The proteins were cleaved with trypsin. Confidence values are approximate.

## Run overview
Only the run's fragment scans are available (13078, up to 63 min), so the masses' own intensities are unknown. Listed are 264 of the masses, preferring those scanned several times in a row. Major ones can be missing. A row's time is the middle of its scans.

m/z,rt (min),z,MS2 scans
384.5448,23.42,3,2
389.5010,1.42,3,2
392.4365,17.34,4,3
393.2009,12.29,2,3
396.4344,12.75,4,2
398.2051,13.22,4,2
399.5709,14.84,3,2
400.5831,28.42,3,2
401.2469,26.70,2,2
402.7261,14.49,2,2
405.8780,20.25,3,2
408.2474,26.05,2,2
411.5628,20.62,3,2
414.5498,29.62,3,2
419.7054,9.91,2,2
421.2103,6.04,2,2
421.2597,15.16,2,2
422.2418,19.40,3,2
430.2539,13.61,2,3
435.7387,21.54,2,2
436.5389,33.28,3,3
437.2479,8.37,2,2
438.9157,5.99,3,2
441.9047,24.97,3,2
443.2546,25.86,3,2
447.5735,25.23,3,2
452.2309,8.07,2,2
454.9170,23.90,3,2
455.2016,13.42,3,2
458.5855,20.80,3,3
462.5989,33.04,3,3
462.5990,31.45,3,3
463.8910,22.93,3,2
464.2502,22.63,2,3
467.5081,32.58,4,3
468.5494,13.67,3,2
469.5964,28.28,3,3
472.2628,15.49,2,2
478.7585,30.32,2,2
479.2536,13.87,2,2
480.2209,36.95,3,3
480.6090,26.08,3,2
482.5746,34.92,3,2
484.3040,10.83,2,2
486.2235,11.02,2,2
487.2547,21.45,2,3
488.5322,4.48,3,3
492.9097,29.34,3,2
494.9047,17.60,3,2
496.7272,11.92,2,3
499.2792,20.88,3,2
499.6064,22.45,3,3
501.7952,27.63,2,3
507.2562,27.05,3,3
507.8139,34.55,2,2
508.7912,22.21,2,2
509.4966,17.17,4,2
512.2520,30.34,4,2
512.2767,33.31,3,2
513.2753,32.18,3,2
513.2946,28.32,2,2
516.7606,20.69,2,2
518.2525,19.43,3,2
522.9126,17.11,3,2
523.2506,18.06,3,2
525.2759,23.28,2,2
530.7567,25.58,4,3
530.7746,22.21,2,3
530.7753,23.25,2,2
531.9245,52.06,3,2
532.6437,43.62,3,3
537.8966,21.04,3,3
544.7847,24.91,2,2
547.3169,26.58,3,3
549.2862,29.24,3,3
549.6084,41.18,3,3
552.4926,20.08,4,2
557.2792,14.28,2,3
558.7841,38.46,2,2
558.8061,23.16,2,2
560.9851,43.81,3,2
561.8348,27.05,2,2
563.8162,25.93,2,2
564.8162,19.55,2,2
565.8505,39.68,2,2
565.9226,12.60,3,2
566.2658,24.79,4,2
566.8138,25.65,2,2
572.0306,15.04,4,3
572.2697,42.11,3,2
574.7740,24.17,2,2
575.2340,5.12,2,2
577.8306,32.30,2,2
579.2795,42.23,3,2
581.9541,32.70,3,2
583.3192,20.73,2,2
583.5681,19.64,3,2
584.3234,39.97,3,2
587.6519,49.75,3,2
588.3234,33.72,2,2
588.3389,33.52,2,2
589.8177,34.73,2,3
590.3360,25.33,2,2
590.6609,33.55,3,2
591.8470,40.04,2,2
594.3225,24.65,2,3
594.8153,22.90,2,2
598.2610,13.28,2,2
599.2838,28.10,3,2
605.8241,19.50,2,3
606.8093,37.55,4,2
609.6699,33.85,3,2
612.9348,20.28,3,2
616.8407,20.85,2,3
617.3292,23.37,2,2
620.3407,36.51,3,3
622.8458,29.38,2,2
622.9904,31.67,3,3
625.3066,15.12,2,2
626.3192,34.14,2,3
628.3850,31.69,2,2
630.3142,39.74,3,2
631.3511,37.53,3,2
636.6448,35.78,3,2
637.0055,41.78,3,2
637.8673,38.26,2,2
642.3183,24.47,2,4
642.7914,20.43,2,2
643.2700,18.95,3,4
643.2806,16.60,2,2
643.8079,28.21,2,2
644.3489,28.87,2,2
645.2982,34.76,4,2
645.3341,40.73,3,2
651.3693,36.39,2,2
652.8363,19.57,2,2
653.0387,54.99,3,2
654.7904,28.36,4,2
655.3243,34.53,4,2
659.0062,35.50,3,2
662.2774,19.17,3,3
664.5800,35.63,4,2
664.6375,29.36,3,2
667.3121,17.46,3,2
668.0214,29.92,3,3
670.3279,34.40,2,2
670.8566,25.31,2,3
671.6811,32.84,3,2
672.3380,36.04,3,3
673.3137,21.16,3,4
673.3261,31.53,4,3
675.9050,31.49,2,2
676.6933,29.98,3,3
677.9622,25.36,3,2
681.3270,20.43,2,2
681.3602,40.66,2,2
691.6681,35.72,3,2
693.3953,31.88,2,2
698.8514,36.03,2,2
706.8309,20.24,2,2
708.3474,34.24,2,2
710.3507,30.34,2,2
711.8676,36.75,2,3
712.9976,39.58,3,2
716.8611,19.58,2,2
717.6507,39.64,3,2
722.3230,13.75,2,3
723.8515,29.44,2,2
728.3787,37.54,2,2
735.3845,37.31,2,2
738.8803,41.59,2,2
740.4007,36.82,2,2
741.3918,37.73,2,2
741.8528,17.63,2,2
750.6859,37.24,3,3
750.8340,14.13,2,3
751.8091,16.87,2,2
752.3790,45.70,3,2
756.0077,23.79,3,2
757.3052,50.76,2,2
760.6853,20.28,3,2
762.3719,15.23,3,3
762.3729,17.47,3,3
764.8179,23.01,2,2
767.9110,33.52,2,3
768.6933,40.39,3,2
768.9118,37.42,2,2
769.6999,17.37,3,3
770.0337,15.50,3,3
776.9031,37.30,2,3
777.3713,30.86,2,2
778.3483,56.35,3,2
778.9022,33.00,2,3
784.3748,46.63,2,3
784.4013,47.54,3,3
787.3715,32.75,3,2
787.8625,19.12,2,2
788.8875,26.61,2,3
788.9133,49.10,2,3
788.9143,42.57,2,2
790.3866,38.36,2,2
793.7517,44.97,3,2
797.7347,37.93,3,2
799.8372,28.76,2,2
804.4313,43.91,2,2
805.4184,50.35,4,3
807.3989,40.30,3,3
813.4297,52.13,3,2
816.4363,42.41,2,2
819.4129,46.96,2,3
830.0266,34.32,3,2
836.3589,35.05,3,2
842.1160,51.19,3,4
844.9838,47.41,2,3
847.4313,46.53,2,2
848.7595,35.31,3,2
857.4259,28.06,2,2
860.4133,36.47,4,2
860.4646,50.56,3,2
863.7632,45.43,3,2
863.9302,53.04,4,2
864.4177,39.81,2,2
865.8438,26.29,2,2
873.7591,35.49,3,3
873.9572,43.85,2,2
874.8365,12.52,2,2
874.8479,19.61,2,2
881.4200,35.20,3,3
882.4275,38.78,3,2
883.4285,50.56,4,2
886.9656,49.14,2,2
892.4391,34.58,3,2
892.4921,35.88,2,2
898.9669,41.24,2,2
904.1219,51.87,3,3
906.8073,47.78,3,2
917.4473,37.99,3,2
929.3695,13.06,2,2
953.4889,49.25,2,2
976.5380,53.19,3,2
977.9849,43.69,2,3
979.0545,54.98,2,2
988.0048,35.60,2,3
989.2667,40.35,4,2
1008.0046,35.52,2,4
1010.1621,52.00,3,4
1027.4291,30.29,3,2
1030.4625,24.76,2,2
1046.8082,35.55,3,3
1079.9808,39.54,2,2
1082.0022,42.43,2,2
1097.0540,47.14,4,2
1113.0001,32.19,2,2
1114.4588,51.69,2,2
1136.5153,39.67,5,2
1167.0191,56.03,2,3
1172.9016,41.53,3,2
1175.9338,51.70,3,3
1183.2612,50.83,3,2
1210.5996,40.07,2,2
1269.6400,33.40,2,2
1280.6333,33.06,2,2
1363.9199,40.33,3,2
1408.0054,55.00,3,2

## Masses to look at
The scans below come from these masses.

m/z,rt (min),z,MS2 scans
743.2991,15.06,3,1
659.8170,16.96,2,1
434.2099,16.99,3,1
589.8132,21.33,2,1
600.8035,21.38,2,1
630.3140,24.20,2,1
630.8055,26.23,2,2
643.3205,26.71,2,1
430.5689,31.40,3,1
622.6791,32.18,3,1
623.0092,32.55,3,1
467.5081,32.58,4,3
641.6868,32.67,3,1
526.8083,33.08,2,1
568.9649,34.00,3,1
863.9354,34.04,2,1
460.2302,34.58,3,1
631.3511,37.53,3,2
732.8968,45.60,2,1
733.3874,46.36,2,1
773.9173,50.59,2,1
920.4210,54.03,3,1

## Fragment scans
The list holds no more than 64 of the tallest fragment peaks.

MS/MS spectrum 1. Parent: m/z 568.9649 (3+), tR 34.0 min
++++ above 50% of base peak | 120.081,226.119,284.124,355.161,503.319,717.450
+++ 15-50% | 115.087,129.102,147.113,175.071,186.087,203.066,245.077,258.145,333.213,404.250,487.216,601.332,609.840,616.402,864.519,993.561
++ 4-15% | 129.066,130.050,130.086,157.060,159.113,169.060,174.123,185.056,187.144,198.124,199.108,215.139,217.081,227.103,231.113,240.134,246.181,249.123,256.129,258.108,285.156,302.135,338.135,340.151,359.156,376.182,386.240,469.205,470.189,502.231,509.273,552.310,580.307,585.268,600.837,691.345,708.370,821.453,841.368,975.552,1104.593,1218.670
Explained peaks: 147.113 y1 | 246.181 y2 | 333.213 y3 | 404.250 y4 | 503.319 y5 | 616.402 y6 | 717.450 y7 | 864.519 y8 | 993.561 y9 | 1218.670 y11 | 609.840 y11++ | 203.066 b2 | 302.135 b3 | 359.156 b4 | 487.216 b5 | 841.368 b8 | 129.102 y1-H2O | 130.086 y1-NH3 | 386.240 y4-H2O | 975.552 y9-H2O | 1104.593 y10-NH3 | 552.310 y10-H2O++ | 600.837 y11-H2O++ | 601.332 y11-NH3++ | 185.056 b2-H2O | 284.124 b3-H2O | 469.205 b5-H2O | 470.189 b5-NH3 | 175.071 a2 | 186.087 internal GQ | 187.144 internal TL-CO | 198.124 internal QP-CO | 215.139 internal TL | 226.119 internal QP | 231.113 internal FT-H2O | 240.134 internal VAS-H2O | 249.123 internal FT | 258.108 internal QE | 258.145 internal VAS | 285.156 internal VGQ | 355.161 internal PQE | 502.231 internal PQEF | 120.081 imm. F
Best candidate: DSVGQPQEFTLVASVK
Reliability: almost certain, 99%
Probably mixed in: FGSEFSPELQASFQK (3+), giving 509.273 y4 | 580.307 y5 | 708.370 y6 | 821.453 y7

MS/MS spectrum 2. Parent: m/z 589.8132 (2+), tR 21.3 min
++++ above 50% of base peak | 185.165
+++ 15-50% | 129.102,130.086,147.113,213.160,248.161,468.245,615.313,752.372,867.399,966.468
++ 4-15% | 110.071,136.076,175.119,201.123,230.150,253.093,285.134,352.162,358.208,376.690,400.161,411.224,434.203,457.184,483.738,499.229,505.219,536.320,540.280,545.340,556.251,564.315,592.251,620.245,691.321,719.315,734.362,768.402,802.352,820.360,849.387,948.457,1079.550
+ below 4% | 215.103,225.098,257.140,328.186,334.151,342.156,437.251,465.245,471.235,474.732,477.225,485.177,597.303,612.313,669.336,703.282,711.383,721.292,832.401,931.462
Explained peaks: 147.113 y1 | 248.161 y2 | 411.224 y3 | 468.245 y4 | 615.313 y5 | 752.372 y6 | 376.690 y6++ | 867.399 y7 | 434.203 y7++ | 966.468 y8 | 483.738 y8++ | 1079.550 y9 | 540.280 y9++ | 213.160 b2 | 564.315 b5 | 711.383 b6 | 768.402 b7 | 931.462 b8 | 129.102 y1-H2O | 130.086 y1-NH3 | 230.150 y2-H2O | 597.303 y5-H2O | 734.362 y6-H2O | 849.387 y7-H2O | 948.457 y8-H2O | 474.732 y8-H2O++ | 185.165 a2 | 536.320 a5 | 215.103 internal VD | 225.098 internal DH-CO | 253.093 internal DH | 257.140 internal HF-CO | 285.134 internal HF | 328.186 internal LVD | 342.156 internal HFG | 352.162 internal VDH | 400.161 internal DHF | 457.184 internal DHFG | 465.245 internal LVDH | 499.229 internal VDHF | 505.219 internal HFGY | 110.071 imm. H | 136.076 imm. Y
Best candidate: VLVDHFGYTK
Reliability: almost certain, 99%

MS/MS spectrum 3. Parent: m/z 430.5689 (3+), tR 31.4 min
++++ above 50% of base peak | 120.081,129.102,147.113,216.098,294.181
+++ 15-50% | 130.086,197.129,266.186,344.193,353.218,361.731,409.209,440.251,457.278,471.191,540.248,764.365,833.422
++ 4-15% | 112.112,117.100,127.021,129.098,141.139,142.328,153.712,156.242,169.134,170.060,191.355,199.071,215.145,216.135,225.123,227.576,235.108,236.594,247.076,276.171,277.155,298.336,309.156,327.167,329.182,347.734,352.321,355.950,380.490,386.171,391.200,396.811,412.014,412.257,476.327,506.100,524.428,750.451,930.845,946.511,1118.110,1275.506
Explained peaks: 147.113 y1 | 294.181 y2 | 409.209 y3 | 540.248 y4 | 327.167 y5++ | 833.422 y7 | 946.511 y8 | 216.135 b2 | 344.193 b3 | 457.278 b4 | 750.451 b7 | 129.102 y1-H2O | 130.086 y1-NH3 | 276.171 y2-H2O | 277.155 y2-NH3 | 391.200 y3-H2O | 440.251 b4-NH3 | 329.182 internal SQL | 120.081 imm. F
Best candidate: KSQLPT[Dehydrated]IMDFK
Reliability: more likely than not, 75%

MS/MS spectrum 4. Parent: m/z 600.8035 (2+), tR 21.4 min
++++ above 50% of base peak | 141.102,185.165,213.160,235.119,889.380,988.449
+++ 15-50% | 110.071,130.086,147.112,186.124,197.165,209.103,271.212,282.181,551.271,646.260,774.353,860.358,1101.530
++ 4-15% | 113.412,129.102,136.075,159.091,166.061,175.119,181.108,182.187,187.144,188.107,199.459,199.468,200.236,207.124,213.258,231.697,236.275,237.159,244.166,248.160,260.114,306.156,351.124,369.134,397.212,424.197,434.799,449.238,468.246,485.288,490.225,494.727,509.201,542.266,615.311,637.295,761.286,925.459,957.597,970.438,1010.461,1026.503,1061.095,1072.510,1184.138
Compared with scan 2, the neutral mass is about 21.98 Da heavier. The peaks in common include scan 2's b2, y1, y2, y4 and y5. Moved by the same mass, divided by the ion's charge: that scan's y7 to 889.380, y8 to 988.449, y8++ to 494.727, y9 to 1101.530, y9++ to 551.271.
Explained peaks: 147.112 y1 | 248.160 y2 | 468.246 y4 | 615.311 y5 | 889.380 y7 | 988.449 y8 | 494.727 y8++ | 1101.530 y9 | 551.271 y9++ | 213.160 b2 | 449.238 b4 | 129.102 y1-H2O | 130.086 y1-NH3 | 970.438 y8-H2O | 542.266 y9-H2O++ | 185.165 a2 | 110.071 imm. H | 136.075 imm. Y
Best candidate: VLVDHFGYTK and a sodium ion in place of a proton (+21.982 Da), position not fixed by the fragments
Reliability: highly likely, 90%

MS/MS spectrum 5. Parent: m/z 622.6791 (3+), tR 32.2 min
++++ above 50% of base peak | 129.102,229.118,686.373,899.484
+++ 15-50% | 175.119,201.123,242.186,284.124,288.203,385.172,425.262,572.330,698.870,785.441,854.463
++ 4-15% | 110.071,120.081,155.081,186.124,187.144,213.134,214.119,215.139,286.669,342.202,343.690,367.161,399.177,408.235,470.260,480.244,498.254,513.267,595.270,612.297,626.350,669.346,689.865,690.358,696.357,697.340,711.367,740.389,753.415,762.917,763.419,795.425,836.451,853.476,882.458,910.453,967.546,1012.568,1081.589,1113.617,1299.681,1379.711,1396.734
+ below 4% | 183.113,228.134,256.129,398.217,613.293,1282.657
Explained peaks: 175.119 y1 | 288.203 y2 | 425.262 y3 | 213.134 y3++ | 572.330 y4 | 286.669 y4++ | 686.373 y5 | 343.690 y5++ | 785.441 y6 | 899.484 y7 | 1012.568 y8 | 1113.617 y9 | 1299.681 y11 | 1396.734 y12 | 698.870 y12++ | 762.917 y13++ | 229.118 b2 | 342.202 b3 | 753.415 b7 | 854.463 b8 | 967.546 b9 | 1081.589 b10 | 408.235 y3-NH3 | 669.346 y5-NH3 | 882.458 y7-NH3 | 1282.657 y11-NH3 | 1379.711 y12-NH3 | 689.865 y12-H2O++ | 690.358 y12-NH3++ | 836.451 b8-H2O | 201.123 a2 | 155.081 internal PG | 186.124 internal NV-CO | 187.144 internal TL-CO | 214.119 internal NV | 215.139 internal TL | 228.134 internal LN | 242.186 internal LK | 284.124 internal PGE | 385.172 internal PGET | 398.217 internal FHL | 399.177 internal NFH | 498.254 internal PGETL | 612.297 internal PGETLN | 110.071 imm. H | 120.081 imm. F | 763.419 y13++ 13C
Best candidate: VELKPGETLNVNFHLR
Reliability: almost certain, 99%

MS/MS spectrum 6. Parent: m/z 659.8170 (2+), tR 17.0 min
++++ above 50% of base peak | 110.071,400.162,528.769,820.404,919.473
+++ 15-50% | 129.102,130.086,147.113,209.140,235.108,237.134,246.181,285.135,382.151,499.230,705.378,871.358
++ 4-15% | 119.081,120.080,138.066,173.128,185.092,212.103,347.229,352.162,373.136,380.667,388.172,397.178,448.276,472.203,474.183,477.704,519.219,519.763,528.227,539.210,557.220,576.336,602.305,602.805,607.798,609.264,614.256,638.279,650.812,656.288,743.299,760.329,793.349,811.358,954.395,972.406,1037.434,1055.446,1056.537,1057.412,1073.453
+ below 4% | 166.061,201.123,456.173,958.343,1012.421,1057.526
Explained peaks: 147.113 y1 | 246.181 y2 | 347.229 y3 | 448.276 y4 | 576.336 y5 | 705.378 y6 | 820.404 y7 | 919.473 y8 | 1056.537 y9 | 528.769 y9++ | 602.305 y10++ | 400.162 b3 | 499.230 b4 | 614.256 b5 | 743.299 b6 | 871.358 b7 | 972.406 b8 | 1073.453 b9 | 129.102 y1-H2O | 130.086 y1-NH3 | 519.763 y9-H2O++ | 382.151 b3-H2O | 954.395 b8-H2O | 477.704 b8-H2O++ | 1055.446 b9-H2O | 528.227 b9-H2O++ | 235.108 a2 | 650.812 prec-H2O++ | 173.128 internal TV-CO | 201.123 internal TV | 209.140 internal HV-CO | 237.134 internal HV | 285.135 internal FH | 352.162 internal HVD | 373.136 internal DEQ | 472.203 internal VDEQ | 474.183 internal DEQT | 110.071 imm. H | 120.080 imm. F | 602.805 y10++ 13C
Best candidate: DFHVDEQTTVK
Reliability: almost certain, 99%

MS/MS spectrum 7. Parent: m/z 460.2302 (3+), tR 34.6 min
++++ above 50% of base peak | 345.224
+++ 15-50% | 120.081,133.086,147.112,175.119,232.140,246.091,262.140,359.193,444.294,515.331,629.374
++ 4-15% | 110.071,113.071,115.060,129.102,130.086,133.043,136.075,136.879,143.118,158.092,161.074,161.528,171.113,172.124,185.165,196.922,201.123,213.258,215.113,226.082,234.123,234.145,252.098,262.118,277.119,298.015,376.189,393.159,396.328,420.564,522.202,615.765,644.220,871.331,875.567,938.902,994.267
Explained peaks: 175.119 y1 | 232.140 y2 | 345.224 y3 | 444.294 y4 | 515.331 y5 | 629.374 y6 | 246.091 b2 | 393.159 b3 | 522.202 b4 | 158.092 y1-NH3 | 215.113 y2-NH3 | 143.118 internal AV-CO | 171.113 internal AV | 234.123 internal NF-CO | 262.118 internal NF | 277.119 internal FE | 376.189 internal FEV | 120.081 imm. F
Best candidate: MNFEVENAVLGR
Reliability: almost certain, 99%

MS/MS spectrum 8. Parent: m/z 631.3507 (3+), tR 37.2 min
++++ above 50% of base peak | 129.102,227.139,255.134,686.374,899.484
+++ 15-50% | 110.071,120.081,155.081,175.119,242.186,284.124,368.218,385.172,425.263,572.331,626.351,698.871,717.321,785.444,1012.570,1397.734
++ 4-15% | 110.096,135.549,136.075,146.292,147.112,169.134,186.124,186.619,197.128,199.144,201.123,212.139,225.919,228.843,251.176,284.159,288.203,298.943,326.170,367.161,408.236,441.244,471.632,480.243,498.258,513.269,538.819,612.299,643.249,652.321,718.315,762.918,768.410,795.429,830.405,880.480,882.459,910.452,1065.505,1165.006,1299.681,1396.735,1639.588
Relative to scan 5, this peptide measures about 26.01 Da heavier. The peaks in common include scan 5's y5, y6, y7, y8, y11, y12, y12++ and y13++. Shifted by that mass: scan 5's b2 to 255.134, b3 to 368.218, b8 to 880.480.
Explained peaks: 175.119 y1 | 288.203 y2 | 425.263 y3 | 572.331 y4 | 686.374 y5 | 785.444 y6 | 899.484 y7 | 1012.570 y8 | 1299.681 y11 | 1396.735 y12 | 698.871 y12++ | 762.918 y13++ | 255.134 b2 | 368.218 b3 | 880.480 b8 | 408.236 y3-NH3 | 768.410 y6-NH3 | 882.459 y7-NH3 | 227.139 a2 | 155.081 internal PG | 242.186 internal LK | 284.124 internal PGE | 385.172 internal PGET | 441.244 internal LNVN | 498.258 internal PGETL | 612.299 internal PGETLN | 110.071 imm. H | 120.081 imm. F
Best candidate: [Delta:H(2)C(2)]-VELKPGETLNVNFHLR
Reliability: highly likely, 90%

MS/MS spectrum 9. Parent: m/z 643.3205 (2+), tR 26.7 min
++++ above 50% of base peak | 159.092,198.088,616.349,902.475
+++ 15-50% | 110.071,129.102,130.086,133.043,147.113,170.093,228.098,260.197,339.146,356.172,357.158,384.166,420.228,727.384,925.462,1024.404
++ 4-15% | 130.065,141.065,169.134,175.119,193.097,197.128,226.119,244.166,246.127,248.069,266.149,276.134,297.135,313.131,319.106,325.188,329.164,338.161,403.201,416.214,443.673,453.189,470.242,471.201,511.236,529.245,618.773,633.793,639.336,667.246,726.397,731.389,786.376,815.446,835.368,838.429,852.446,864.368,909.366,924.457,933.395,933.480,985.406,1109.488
Explained peaks: 147.113 y1 | 260.197 y2 | 420.228 y3 | 616.349 y5 | 815.446 y7 | 902.475 y8 | 141.065 b1 | 198.088 b2 | 384.166 b3 | 471.201 b4 | 129.102 y1-H2O | 130.086 y1-NH3 | 403.201 y3-NH3 | 727.384 y6-NH3 | 453.189 b4-H2O | 170.093 a2 | 356.172 a3 | 169.134 internal PV-CO | 197.128 internal PV | 226.119 internal QP | 325.188 internal QPV | 357.158 internal PVC[Carbamidomethyl] | 470.242 internal PVC[Carbamidomethyl]I | 133.043 imm. C(cam) | 159.092 imm. W
Best candidate: [Delta:H(2)C(2)]-NGWSAQPVC[Carbamidomethyl]IK
Reliability: highly likely, 90%

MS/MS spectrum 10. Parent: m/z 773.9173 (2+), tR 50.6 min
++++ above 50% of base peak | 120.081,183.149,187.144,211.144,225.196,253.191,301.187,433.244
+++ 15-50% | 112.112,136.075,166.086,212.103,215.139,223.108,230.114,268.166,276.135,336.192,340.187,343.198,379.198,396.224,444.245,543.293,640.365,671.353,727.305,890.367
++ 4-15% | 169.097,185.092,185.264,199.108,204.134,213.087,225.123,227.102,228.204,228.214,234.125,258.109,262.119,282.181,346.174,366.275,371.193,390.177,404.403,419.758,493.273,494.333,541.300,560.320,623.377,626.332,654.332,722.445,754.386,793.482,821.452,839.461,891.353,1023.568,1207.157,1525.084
Explained peaks: 166.086 y1 | 223.108 y2 | 336.192 y3 | 433.244 y4 | 215.139 b2 | 343.198 b3 | 444.245 b4 | 541.300 b5 | 839.461 b8 | 821.452 b8-H2O | 187.144 a2 | 268.166 internal PLG | 282.181 internal PAL | 390.177 internal NFQ | 396.224 internal PALN | 543.293 internal PALNF | 671.353 internal PALNFQ | 120.081 imm. F
Best candidate: TIQTPALNFQPLGF
Reliability: almost certain, 99%

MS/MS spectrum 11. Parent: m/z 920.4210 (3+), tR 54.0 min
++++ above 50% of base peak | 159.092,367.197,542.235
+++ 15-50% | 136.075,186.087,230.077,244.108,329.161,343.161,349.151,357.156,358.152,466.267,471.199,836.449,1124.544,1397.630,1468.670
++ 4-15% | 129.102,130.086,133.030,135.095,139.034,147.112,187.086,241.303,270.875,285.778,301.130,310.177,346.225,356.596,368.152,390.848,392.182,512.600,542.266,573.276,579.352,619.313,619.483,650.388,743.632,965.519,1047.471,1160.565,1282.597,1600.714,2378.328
Explained peaks: 147.112 y1 | 310.177 y2 | 367.197 y3 | 466.267 y4 | 579.352 y5 | 650.388 y6 | 836.449 y8 | 1124.544 y10 | 1282.597 y12 | 1397.630 y13 | 1468.670 y14 | 357.156 b3 | 471.199 b4 | 542.235 b5 | 129.102 y1-H2O | 130.086 y1-NH3 | 329.161 a3 | 186.087 internal NA | 230.077 internal DN | 244.108 internal GW | 301.130 internal WN | 343.161 internal IDN | 349.151 internal NAY | 358.152 internal GWN | 392.182 internal YID | 136.075 imm. Y | 159.092 imm. W
Best candidate: [Acetyl]-AGWNAYIDNLMADGTC[Carbamidomethyl]QDAAIVGYK
Reliability: almost certain, 99%

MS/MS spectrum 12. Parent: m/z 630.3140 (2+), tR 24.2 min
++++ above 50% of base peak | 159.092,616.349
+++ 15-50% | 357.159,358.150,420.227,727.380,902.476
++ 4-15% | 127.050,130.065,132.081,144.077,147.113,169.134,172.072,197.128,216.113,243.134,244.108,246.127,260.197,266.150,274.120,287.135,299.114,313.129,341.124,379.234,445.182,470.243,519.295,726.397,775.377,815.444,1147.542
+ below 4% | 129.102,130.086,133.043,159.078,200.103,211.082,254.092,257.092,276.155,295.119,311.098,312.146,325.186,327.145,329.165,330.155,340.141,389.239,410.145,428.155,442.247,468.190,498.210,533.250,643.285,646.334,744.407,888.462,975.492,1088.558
Relative to scan 9, this peptide measures about 26.01 Da lighter. Recurring here: that scan's y1, y2, y3, y5, y7 and y8. Moved by the same mass: scan 9's b2 to 172.072, b3 to 358.150, b4 to 445.182.
Explained peaks: 147.113 y1 | 260.197 y2 | 420.227 y3 | 519.295 y4 | 616.349 y5 | 744.407 y6 | 815.444 y7 | 902.476 y8 | 1088.558 y9 | 172.072 b2 | 358.150 b3 | 445.182 b4 | 129.102 y1-H2O | 130.086 y1-NH3 | 727.380 y6-NH3 | 340.141 b3-H2O | 341.124 b3-NH3 | 428.155 b4-NH3 | 498.210 b5-H2O | 144.077 a2 | 330.155 a3 | 159.078 internal SA | 169.134 internal PV-CO | 197.128 internal PV | 200.103 internal AQ | 216.113 internal GW-CO | 244.108 internal GW | 274.120 internal WS | 287.135 internal SAQ | 325.186 internal QPV | 357.159 internal PVC[Carbamidomethyl] | 470.243 internal PVC[Carbamidomethyl]I | 133.043 imm. C(cam) | 159.092 imm. W
Best candidate: NGWSAQPVC[Carbamidomethyl]IK
Reliability: almost certain, 99%

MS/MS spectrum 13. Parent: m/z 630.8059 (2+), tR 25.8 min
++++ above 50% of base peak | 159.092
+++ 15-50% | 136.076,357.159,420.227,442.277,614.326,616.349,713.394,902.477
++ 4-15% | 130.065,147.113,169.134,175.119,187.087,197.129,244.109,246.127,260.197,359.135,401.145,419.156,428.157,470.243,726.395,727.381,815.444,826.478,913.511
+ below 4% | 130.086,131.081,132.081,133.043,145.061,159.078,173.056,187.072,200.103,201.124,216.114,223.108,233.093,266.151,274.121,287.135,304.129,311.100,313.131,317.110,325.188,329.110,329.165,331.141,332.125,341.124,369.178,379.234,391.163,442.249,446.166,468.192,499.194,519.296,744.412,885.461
Against scan 12, this peptide measures about 0.98 Da heavier. Shared peaks include that scan's y1, y2, y3, y4, y5, y6, y7 and y8. Moved by the same mass: that scan's b2 to 173.056, b3 to 359.135, b4 to 446.166.
Explained peaks: 147.113 y1 | 260.197 y2 | 420.227 y3 | 519.296 y4 | 616.349 y5 | 744.412 y6 | 815.444 y7 | 902.477 y8 | 173.056 b2 | 359.135 b3 | 446.166 b4 | 130.086 y1-NH3 | 727.381 y6-NH3 | 341.124 b3-H2O | 428.157 b4-H2O | 499.194 b5-H2O | 145.061 a2 | 331.141 a3 | 131.081 internal SA-CO | 159.078 internal SA | 169.134 internal PV-CO | 197.129 internal PV | 200.103 internal AQ | 216.114 internal GW-CO | 244.109 internal GW | 274.121 internal WS | 287.135 internal SAQ | 325.188 internal QPV | 357.159 internal PVC[Carbamidomethyl] | 470.243 internal PVC[Carbamidomethyl]I | 133.043 imm. C(cam) | 159.092 imm. W
Best candidate: N[Deamidated]GWSAQPVC[Carbamidomethyl]IK
Reliability: almost certain, 99%

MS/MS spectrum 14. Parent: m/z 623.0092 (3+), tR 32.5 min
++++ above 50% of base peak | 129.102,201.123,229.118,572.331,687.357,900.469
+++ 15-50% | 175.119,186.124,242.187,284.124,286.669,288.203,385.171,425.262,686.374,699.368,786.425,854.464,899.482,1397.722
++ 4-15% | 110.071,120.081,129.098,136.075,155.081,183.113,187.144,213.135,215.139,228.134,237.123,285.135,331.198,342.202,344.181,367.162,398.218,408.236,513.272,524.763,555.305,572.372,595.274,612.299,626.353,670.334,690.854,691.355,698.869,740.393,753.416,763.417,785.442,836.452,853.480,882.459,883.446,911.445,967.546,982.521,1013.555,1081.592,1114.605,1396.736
Against scan 5, the neutral mass is about 0.99 Da heavier. The peaks in common include scan 5's b9, b10, y1, y2, y3, y3++, y4 and y4++. Moved by the same mass, divided by the ion's charge: scan 5's y5 to 687.357, y5++ to 344.181, y6 to 786.425, y7 to 900.469, y8 to 1013.555.
Explained peaks: 175.119 y1 | 288.203 y2 | 425.262 y3 | 213.135 y3++ | 572.331 y4 | 286.669 y4++ | 687.357 y5 | 344.181 y5++ | 786.425 y6 | 900.469 y7 | 1013.555 y8 | 1114.605 y9 | 1397.722 y12 | 699.368 y12++ | 763.417 y13++ | 229.118 b2 | 342.202 b3 | 753.416 b7 | 854.464 b8 | 967.546 b9 | 1081.592 b10 | 408.236 y3-NH3 | 555.305 y4-NH3 | 670.334 y5-NH3 | 883.446 y7-NH3 | 690.854 y12-NH3++ | 836.452 b8-H2O | 201.123 a2 | 155.081 internal PG | 187.144 internal TL-CO | 215.139 internal TL | 228.134 internal LN | 242.187 internal LK | 284.124 internal PGE | 285.135 internal FH | 385.171 internal PGET | 398.218 internal FHL | 612.299 internal PGETLN | 110.071 imm. H | 120.081 imm. F | 691.355 y12-NH3++ 13C
Best candidate: VELKPGETLNVN[Deamidated]FHLR
Reliability: almost certain, 99%

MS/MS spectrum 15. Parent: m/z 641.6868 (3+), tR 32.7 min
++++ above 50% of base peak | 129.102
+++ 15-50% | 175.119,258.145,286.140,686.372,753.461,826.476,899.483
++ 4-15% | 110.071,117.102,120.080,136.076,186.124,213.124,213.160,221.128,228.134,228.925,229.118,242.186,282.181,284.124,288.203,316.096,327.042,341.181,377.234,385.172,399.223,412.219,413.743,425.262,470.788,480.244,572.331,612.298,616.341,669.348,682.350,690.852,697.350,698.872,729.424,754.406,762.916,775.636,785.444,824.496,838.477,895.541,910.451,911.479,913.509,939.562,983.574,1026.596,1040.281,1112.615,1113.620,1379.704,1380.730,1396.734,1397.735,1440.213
Compared with scan 5, this peptide measures about 57.02 Da heavier. The peaks in common include scan 5's y4, y5, y6, y7, y9, y12, y12++ and y13++. Shifted by that mass: scan 5's b2 to 286.140, b3 to 399.223, b8 to 911.479.
Explained peaks: 175.119 y1 | 288.203 y2 | 425.262 y3 | 572.331 y4 | 686.372 y5 | 785.444 y6 | 899.483 y7 | 1113.620 y9 | 1396.734 y12 | 698.872 y12++ | 762.916 y13++ | 286.140 b2 | 399.223 b3 | 911.479 b8 | 669.348 y5-NH3 | 1379.704 y12-NH3 | 754.406 y13-NH3++ | 129.102 a1 | 258.145 a2 | 228.134 internal LN | 242.186 internal LK | 284.124 internal PGE | 385.172 internal PGET | 412.219 internal KPGE | 612.298 internal PGETLN | 110.071 imm. H | 120.080 imm. F | 1397.735 y12 13C
Best candidate: [Carbamidomethyl]-VELKPGETLNVNFHLR
Reliability: about even, 60%
Alternatives: VE[Carbamidomethyl]LKPGETLNVNFHLR (less likely, 10%)

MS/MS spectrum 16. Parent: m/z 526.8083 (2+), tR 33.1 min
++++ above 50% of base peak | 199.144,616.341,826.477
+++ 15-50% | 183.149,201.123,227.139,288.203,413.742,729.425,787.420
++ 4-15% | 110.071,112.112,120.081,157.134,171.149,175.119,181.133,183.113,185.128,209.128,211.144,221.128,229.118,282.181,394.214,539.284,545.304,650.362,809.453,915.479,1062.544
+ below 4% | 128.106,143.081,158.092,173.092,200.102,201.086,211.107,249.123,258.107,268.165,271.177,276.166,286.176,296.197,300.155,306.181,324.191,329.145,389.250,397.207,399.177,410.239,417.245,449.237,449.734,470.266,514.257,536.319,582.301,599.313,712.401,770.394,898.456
Explained peaks: 175.119 y1 | 288.203 y2 | 417.245 y3 | 545.304 y4 | 616.341 y5 | 729.425 y6 | 826.477 y7 | 413.742 y7++ | 227.139 b2 | 324.191 b3 | 158.092 y1-NH3 | 271.177 y2-NH3 | 599.313 y5-NH3 | 712.401 y6-NH3 | 809.453 y7-NH3 | 209.128 b2-H2O | 306.181 b3-H2O | 112.112 a1 | 199.144 a2 | 296.197 a3 | 157.134 internal LA-CO | 183.149 internal PL-CO | 185.128 internal LA | 200.102 internal AQ | 211.144 internal PL | 258.107 internal QE | 282.181 internal PLA | 329.145 internal AQE | 410.239 internal PLAQ | 539.284 internal PLAQE
Best candidate: [Delta:H(2)C(2)]-LSPLAQELR
Reliability: more likely than not, 65%

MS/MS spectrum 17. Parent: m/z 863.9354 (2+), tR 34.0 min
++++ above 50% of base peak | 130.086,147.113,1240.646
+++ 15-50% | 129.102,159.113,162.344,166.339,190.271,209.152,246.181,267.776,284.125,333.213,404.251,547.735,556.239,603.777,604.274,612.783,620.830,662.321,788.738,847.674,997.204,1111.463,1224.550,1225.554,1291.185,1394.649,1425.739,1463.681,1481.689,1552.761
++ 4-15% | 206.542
Relative to scan 1, this peptide measures about 21.98 Da heavier. Shared peaks include scan 1's y1, y2, y3 and y4. Shifted by that mass, divided by the ion's charge: that scan's y11 to 1240.646, y11++ to 620.830.
Explained peaks: 147.113 y1 | 246.181 y2 | 333.213 y3 | 404.251 y4 | 1240.646 y11 | 620.830 y11++ | 1425.739 y13 | 1111.463 b10 | 1224.550 b11 | 1394.649 b13 | 1481.689 b14 | 129.102 y1-H2O | 130.086 y1-NH3 | 284.125 b3-H2O | 1463.681 b14-H2O | 1225.554 b11 13C
Best candidate: DSVGQPQEFTLVASVK + a sodium ion in place of a proton (+21.982 Da) (site open)
Reliability: highly likely, 90%

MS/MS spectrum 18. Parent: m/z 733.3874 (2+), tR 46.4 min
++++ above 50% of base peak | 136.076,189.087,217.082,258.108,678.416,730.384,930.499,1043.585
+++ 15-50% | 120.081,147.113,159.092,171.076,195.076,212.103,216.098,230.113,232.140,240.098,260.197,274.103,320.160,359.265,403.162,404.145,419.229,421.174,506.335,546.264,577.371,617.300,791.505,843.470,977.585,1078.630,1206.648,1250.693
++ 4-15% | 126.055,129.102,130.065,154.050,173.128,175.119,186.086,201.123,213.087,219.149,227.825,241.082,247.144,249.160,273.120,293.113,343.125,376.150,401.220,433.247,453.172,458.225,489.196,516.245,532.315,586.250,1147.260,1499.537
Explained peaks: 147.113 y1 | 260.197 y2 | 359.265 y3 | 506.335 y4 | 577.371 y5 | 678.416 y6 | 791.505 y7 | 977.585 y8 | 1078.630 y9 | 1250.693 y11 | 216.098 b2 | 273.120 b3 | 489.196 b5 | 129.102 y1-H2O | 274.103 internal GN[Deamidated]T | 320.160 internal TAF | 401.220 internal TWL | 403.162 internal N[Deamidated]TW | 419.229 internal TAFV | 433.247 internal LTAF | 516.245 internal N[Deamidated]TWL | 120.081 imm. F | 159.092 imm. W
Best candidate: SQGN[Deamidated]TWLTAFVLK
Reliability: about even, 60%
Alternatives: SQ[Deamidated]GNTWLTAFVLK (less likely, 35%)

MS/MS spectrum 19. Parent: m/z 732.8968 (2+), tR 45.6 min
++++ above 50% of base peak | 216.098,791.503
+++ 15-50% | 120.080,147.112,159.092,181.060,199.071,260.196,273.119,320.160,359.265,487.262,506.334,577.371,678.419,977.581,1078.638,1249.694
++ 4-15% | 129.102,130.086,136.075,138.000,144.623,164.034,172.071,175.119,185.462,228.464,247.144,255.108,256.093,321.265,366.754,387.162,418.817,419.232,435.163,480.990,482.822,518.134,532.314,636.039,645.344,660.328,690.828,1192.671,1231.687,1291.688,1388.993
Explained peaks: 147.112 y1 | 260.196 y2 | 359.265 y3 | 506.334 y4 | 577.371 y5 | 678.419 y6 | 791.503 y7 | 977.581 y8 | 1078.638 y9 | 1192.671 y10 | 1249.694 y11 | 216.098 b2 | 273.119 b3 | 387.162 b4 | 129.102 y1-H2O | 130.086 y1-NH3 | 1231.687 y11-H2O | 199.071 b2-NH3 | 255.108 b3-H2O | 256.093 b3-NH3 | 172.071 internal GN | 247.144 internal FV | 320.160 internal TAF | 419.232 internal TAFV | 120.080 imm. F | 159.092 imm. W
Best candidate: SQGNTWLTAFVLK
Reliability: almost certain, 99%

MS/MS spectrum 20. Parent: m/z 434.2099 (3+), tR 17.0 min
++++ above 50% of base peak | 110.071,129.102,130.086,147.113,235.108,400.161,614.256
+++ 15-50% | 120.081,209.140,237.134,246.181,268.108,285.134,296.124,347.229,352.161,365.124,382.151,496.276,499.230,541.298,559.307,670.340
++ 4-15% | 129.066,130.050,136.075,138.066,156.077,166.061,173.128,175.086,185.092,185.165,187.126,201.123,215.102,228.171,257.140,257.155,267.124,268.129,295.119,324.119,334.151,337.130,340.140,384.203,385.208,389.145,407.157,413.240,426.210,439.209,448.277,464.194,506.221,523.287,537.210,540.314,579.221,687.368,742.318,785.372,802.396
Explained peaks: no assignments
Best candidate: none found

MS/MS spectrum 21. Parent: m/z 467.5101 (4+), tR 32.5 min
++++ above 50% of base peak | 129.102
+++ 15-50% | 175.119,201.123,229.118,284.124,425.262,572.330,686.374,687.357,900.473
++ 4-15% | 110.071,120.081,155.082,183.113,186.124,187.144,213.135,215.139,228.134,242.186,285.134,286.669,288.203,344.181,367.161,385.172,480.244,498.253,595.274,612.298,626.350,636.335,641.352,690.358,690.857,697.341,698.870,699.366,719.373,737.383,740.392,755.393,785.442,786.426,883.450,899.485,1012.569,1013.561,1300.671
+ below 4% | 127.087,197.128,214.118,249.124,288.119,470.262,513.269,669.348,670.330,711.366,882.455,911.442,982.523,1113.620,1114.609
Same neutral mass as scan 14, at another charge and at about the same time. Recurring here: scan 14's y4++, y5, y5++, y6, y7, y8, y9 and y12++.
Explained peaks: 175.119 y1 | 288.203 y2 | 425.262 y3 | 213.135 y3++ | 572.330 y4 | 286.669 y4++ | 687.357 y5 | 344.181 y5++ | 786.426 y6 | 900.473 y7 | 1013.561 y8 | 1114.609 y9 | 1300.671 y11 | 699.366 y12++ | 229.118 b2 | 670.330 y5-NH3 | 883.450 y7-NH3 | 690.358 y12-H2O++ | 201.123 a2 | 127.087 internal PG-CO | 155.082 internal PG | 186.124 internal NV-CO | 187.144 internal TL-CO | 197.128 internal TL-H2O | 214.118 internal NV | 215.139 internal TL | 228.134 internal LN | 242.186 internal LK | 284.124 internal PGE | 285.134 internal FH | 288.119 internal GET | 385.172 internal PGET | 498.253 internal PGETL | 612.298 internal PGETLN | 110.071 imm. H | 120.081 imm. F | 690.857 y12-H2O++ 13C
Best candidate: VELKPGETLNVN[Deamidated]FHLR
Reliability: about even, 60%
Alternatives: VELKPGETLNVNFHLR with an M+1 precursor (less likely, 25%)

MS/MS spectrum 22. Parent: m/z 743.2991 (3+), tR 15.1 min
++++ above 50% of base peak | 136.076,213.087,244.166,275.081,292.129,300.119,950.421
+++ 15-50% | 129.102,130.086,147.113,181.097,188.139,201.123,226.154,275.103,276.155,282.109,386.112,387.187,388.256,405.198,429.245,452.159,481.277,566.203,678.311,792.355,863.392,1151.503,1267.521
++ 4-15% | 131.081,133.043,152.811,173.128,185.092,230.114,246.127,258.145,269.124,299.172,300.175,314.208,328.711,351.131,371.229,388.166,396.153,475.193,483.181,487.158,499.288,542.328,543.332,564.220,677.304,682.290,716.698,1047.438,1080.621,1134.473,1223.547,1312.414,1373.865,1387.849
Explained peaks: 147.113 y1 | 276.155 y2 | 405.198 y3 | 678.311 y5 | 792.355 y6 | 863.392 y7 | 950.421 y8 | 1151.503 y10 | 682.290 y12++ | 292.129 b2 | 452.159 b3 | 566.203 b4 | 129.102 y1-H2O | 130.086 y1-NH3 | 258.145 y2-H2O | 387.187 y3-H2O | 1047.438 y9-NH3 | 1134.473 y10-NH3 | 275.103 b2-NH3 | 185.092 internal SP | 213.087 internal PD | 275.081 internal C[Carbamidomethyl]N | 282.109 internal PDS-H2O | 300.119 internal PDS | 388.166 internal NC[Carbamidomethyl]I | 487.158 internal C[Carbamidomethyl]NPD | 133.043 imm. C(cam) | 136.076 imm. Y
Best candidate: YQC[Carbamidomethyl]NPDSPDSNSANC[Carbamidomethyl]IEEK
Reliability: almost certain, 99%

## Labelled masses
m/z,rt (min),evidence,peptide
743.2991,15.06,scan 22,YQC[Carbamidomethyl]NPDSPDSNSANC[Carbamidomethyl]IEEK
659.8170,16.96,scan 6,DFHVDEQTTVK
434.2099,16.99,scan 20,no label
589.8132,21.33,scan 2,VLVDHFGYTK
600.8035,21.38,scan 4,"VLVDHFGYTK, carrying a sodium ion in place of a proton (+21.982 Da) at an undetermined site"
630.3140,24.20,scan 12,NGWSAQPVC[Carbamidomethyl]IK
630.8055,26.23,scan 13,N[Deamidated]GWSAQPVC[Carbamidomethyl]IK
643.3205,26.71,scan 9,[Delta:H(2)C(2)]-NGWSAQPVC[Carbamidomethyl]IK
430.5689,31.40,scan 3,KSQLPT[Dehydrated]IMDFK (uncertain)
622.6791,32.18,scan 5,VELKPGETLNVNFHLR
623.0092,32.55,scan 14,VELKPGETLNVN[Deamidated]FHLR
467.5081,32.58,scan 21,VELKPGETLNVN[Deamidated]FHLR (uncertain)
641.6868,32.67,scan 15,[Carbamidomethyl]-VELKPGETLNVNFHLR (uncertain)
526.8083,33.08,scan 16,[Delta:H(2)C(2)]-LSPLAQELR (uncertain)
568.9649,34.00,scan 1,DSVGQPQEFTLVASVK
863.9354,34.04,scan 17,"DSVGQPQEFTLVASVK and a sodium ion in place of a proton (+21.982 Da), position not fixed by the fragments"
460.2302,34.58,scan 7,MNFEVENAVLGR
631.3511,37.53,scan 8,[Delta:H(2)C(2)]-VELKPGETLNVNFHLR
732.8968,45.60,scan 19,SQGNTWLTAFVLK
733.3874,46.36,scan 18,SQGN[Deamidated]TWLTAFVLK (site uncertain)
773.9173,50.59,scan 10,TIQTPALNFQPLGF
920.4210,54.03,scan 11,[Acetyl]-AGWNAYIDNLMADGTC[Carbamidomethyl]QDAAIVGYK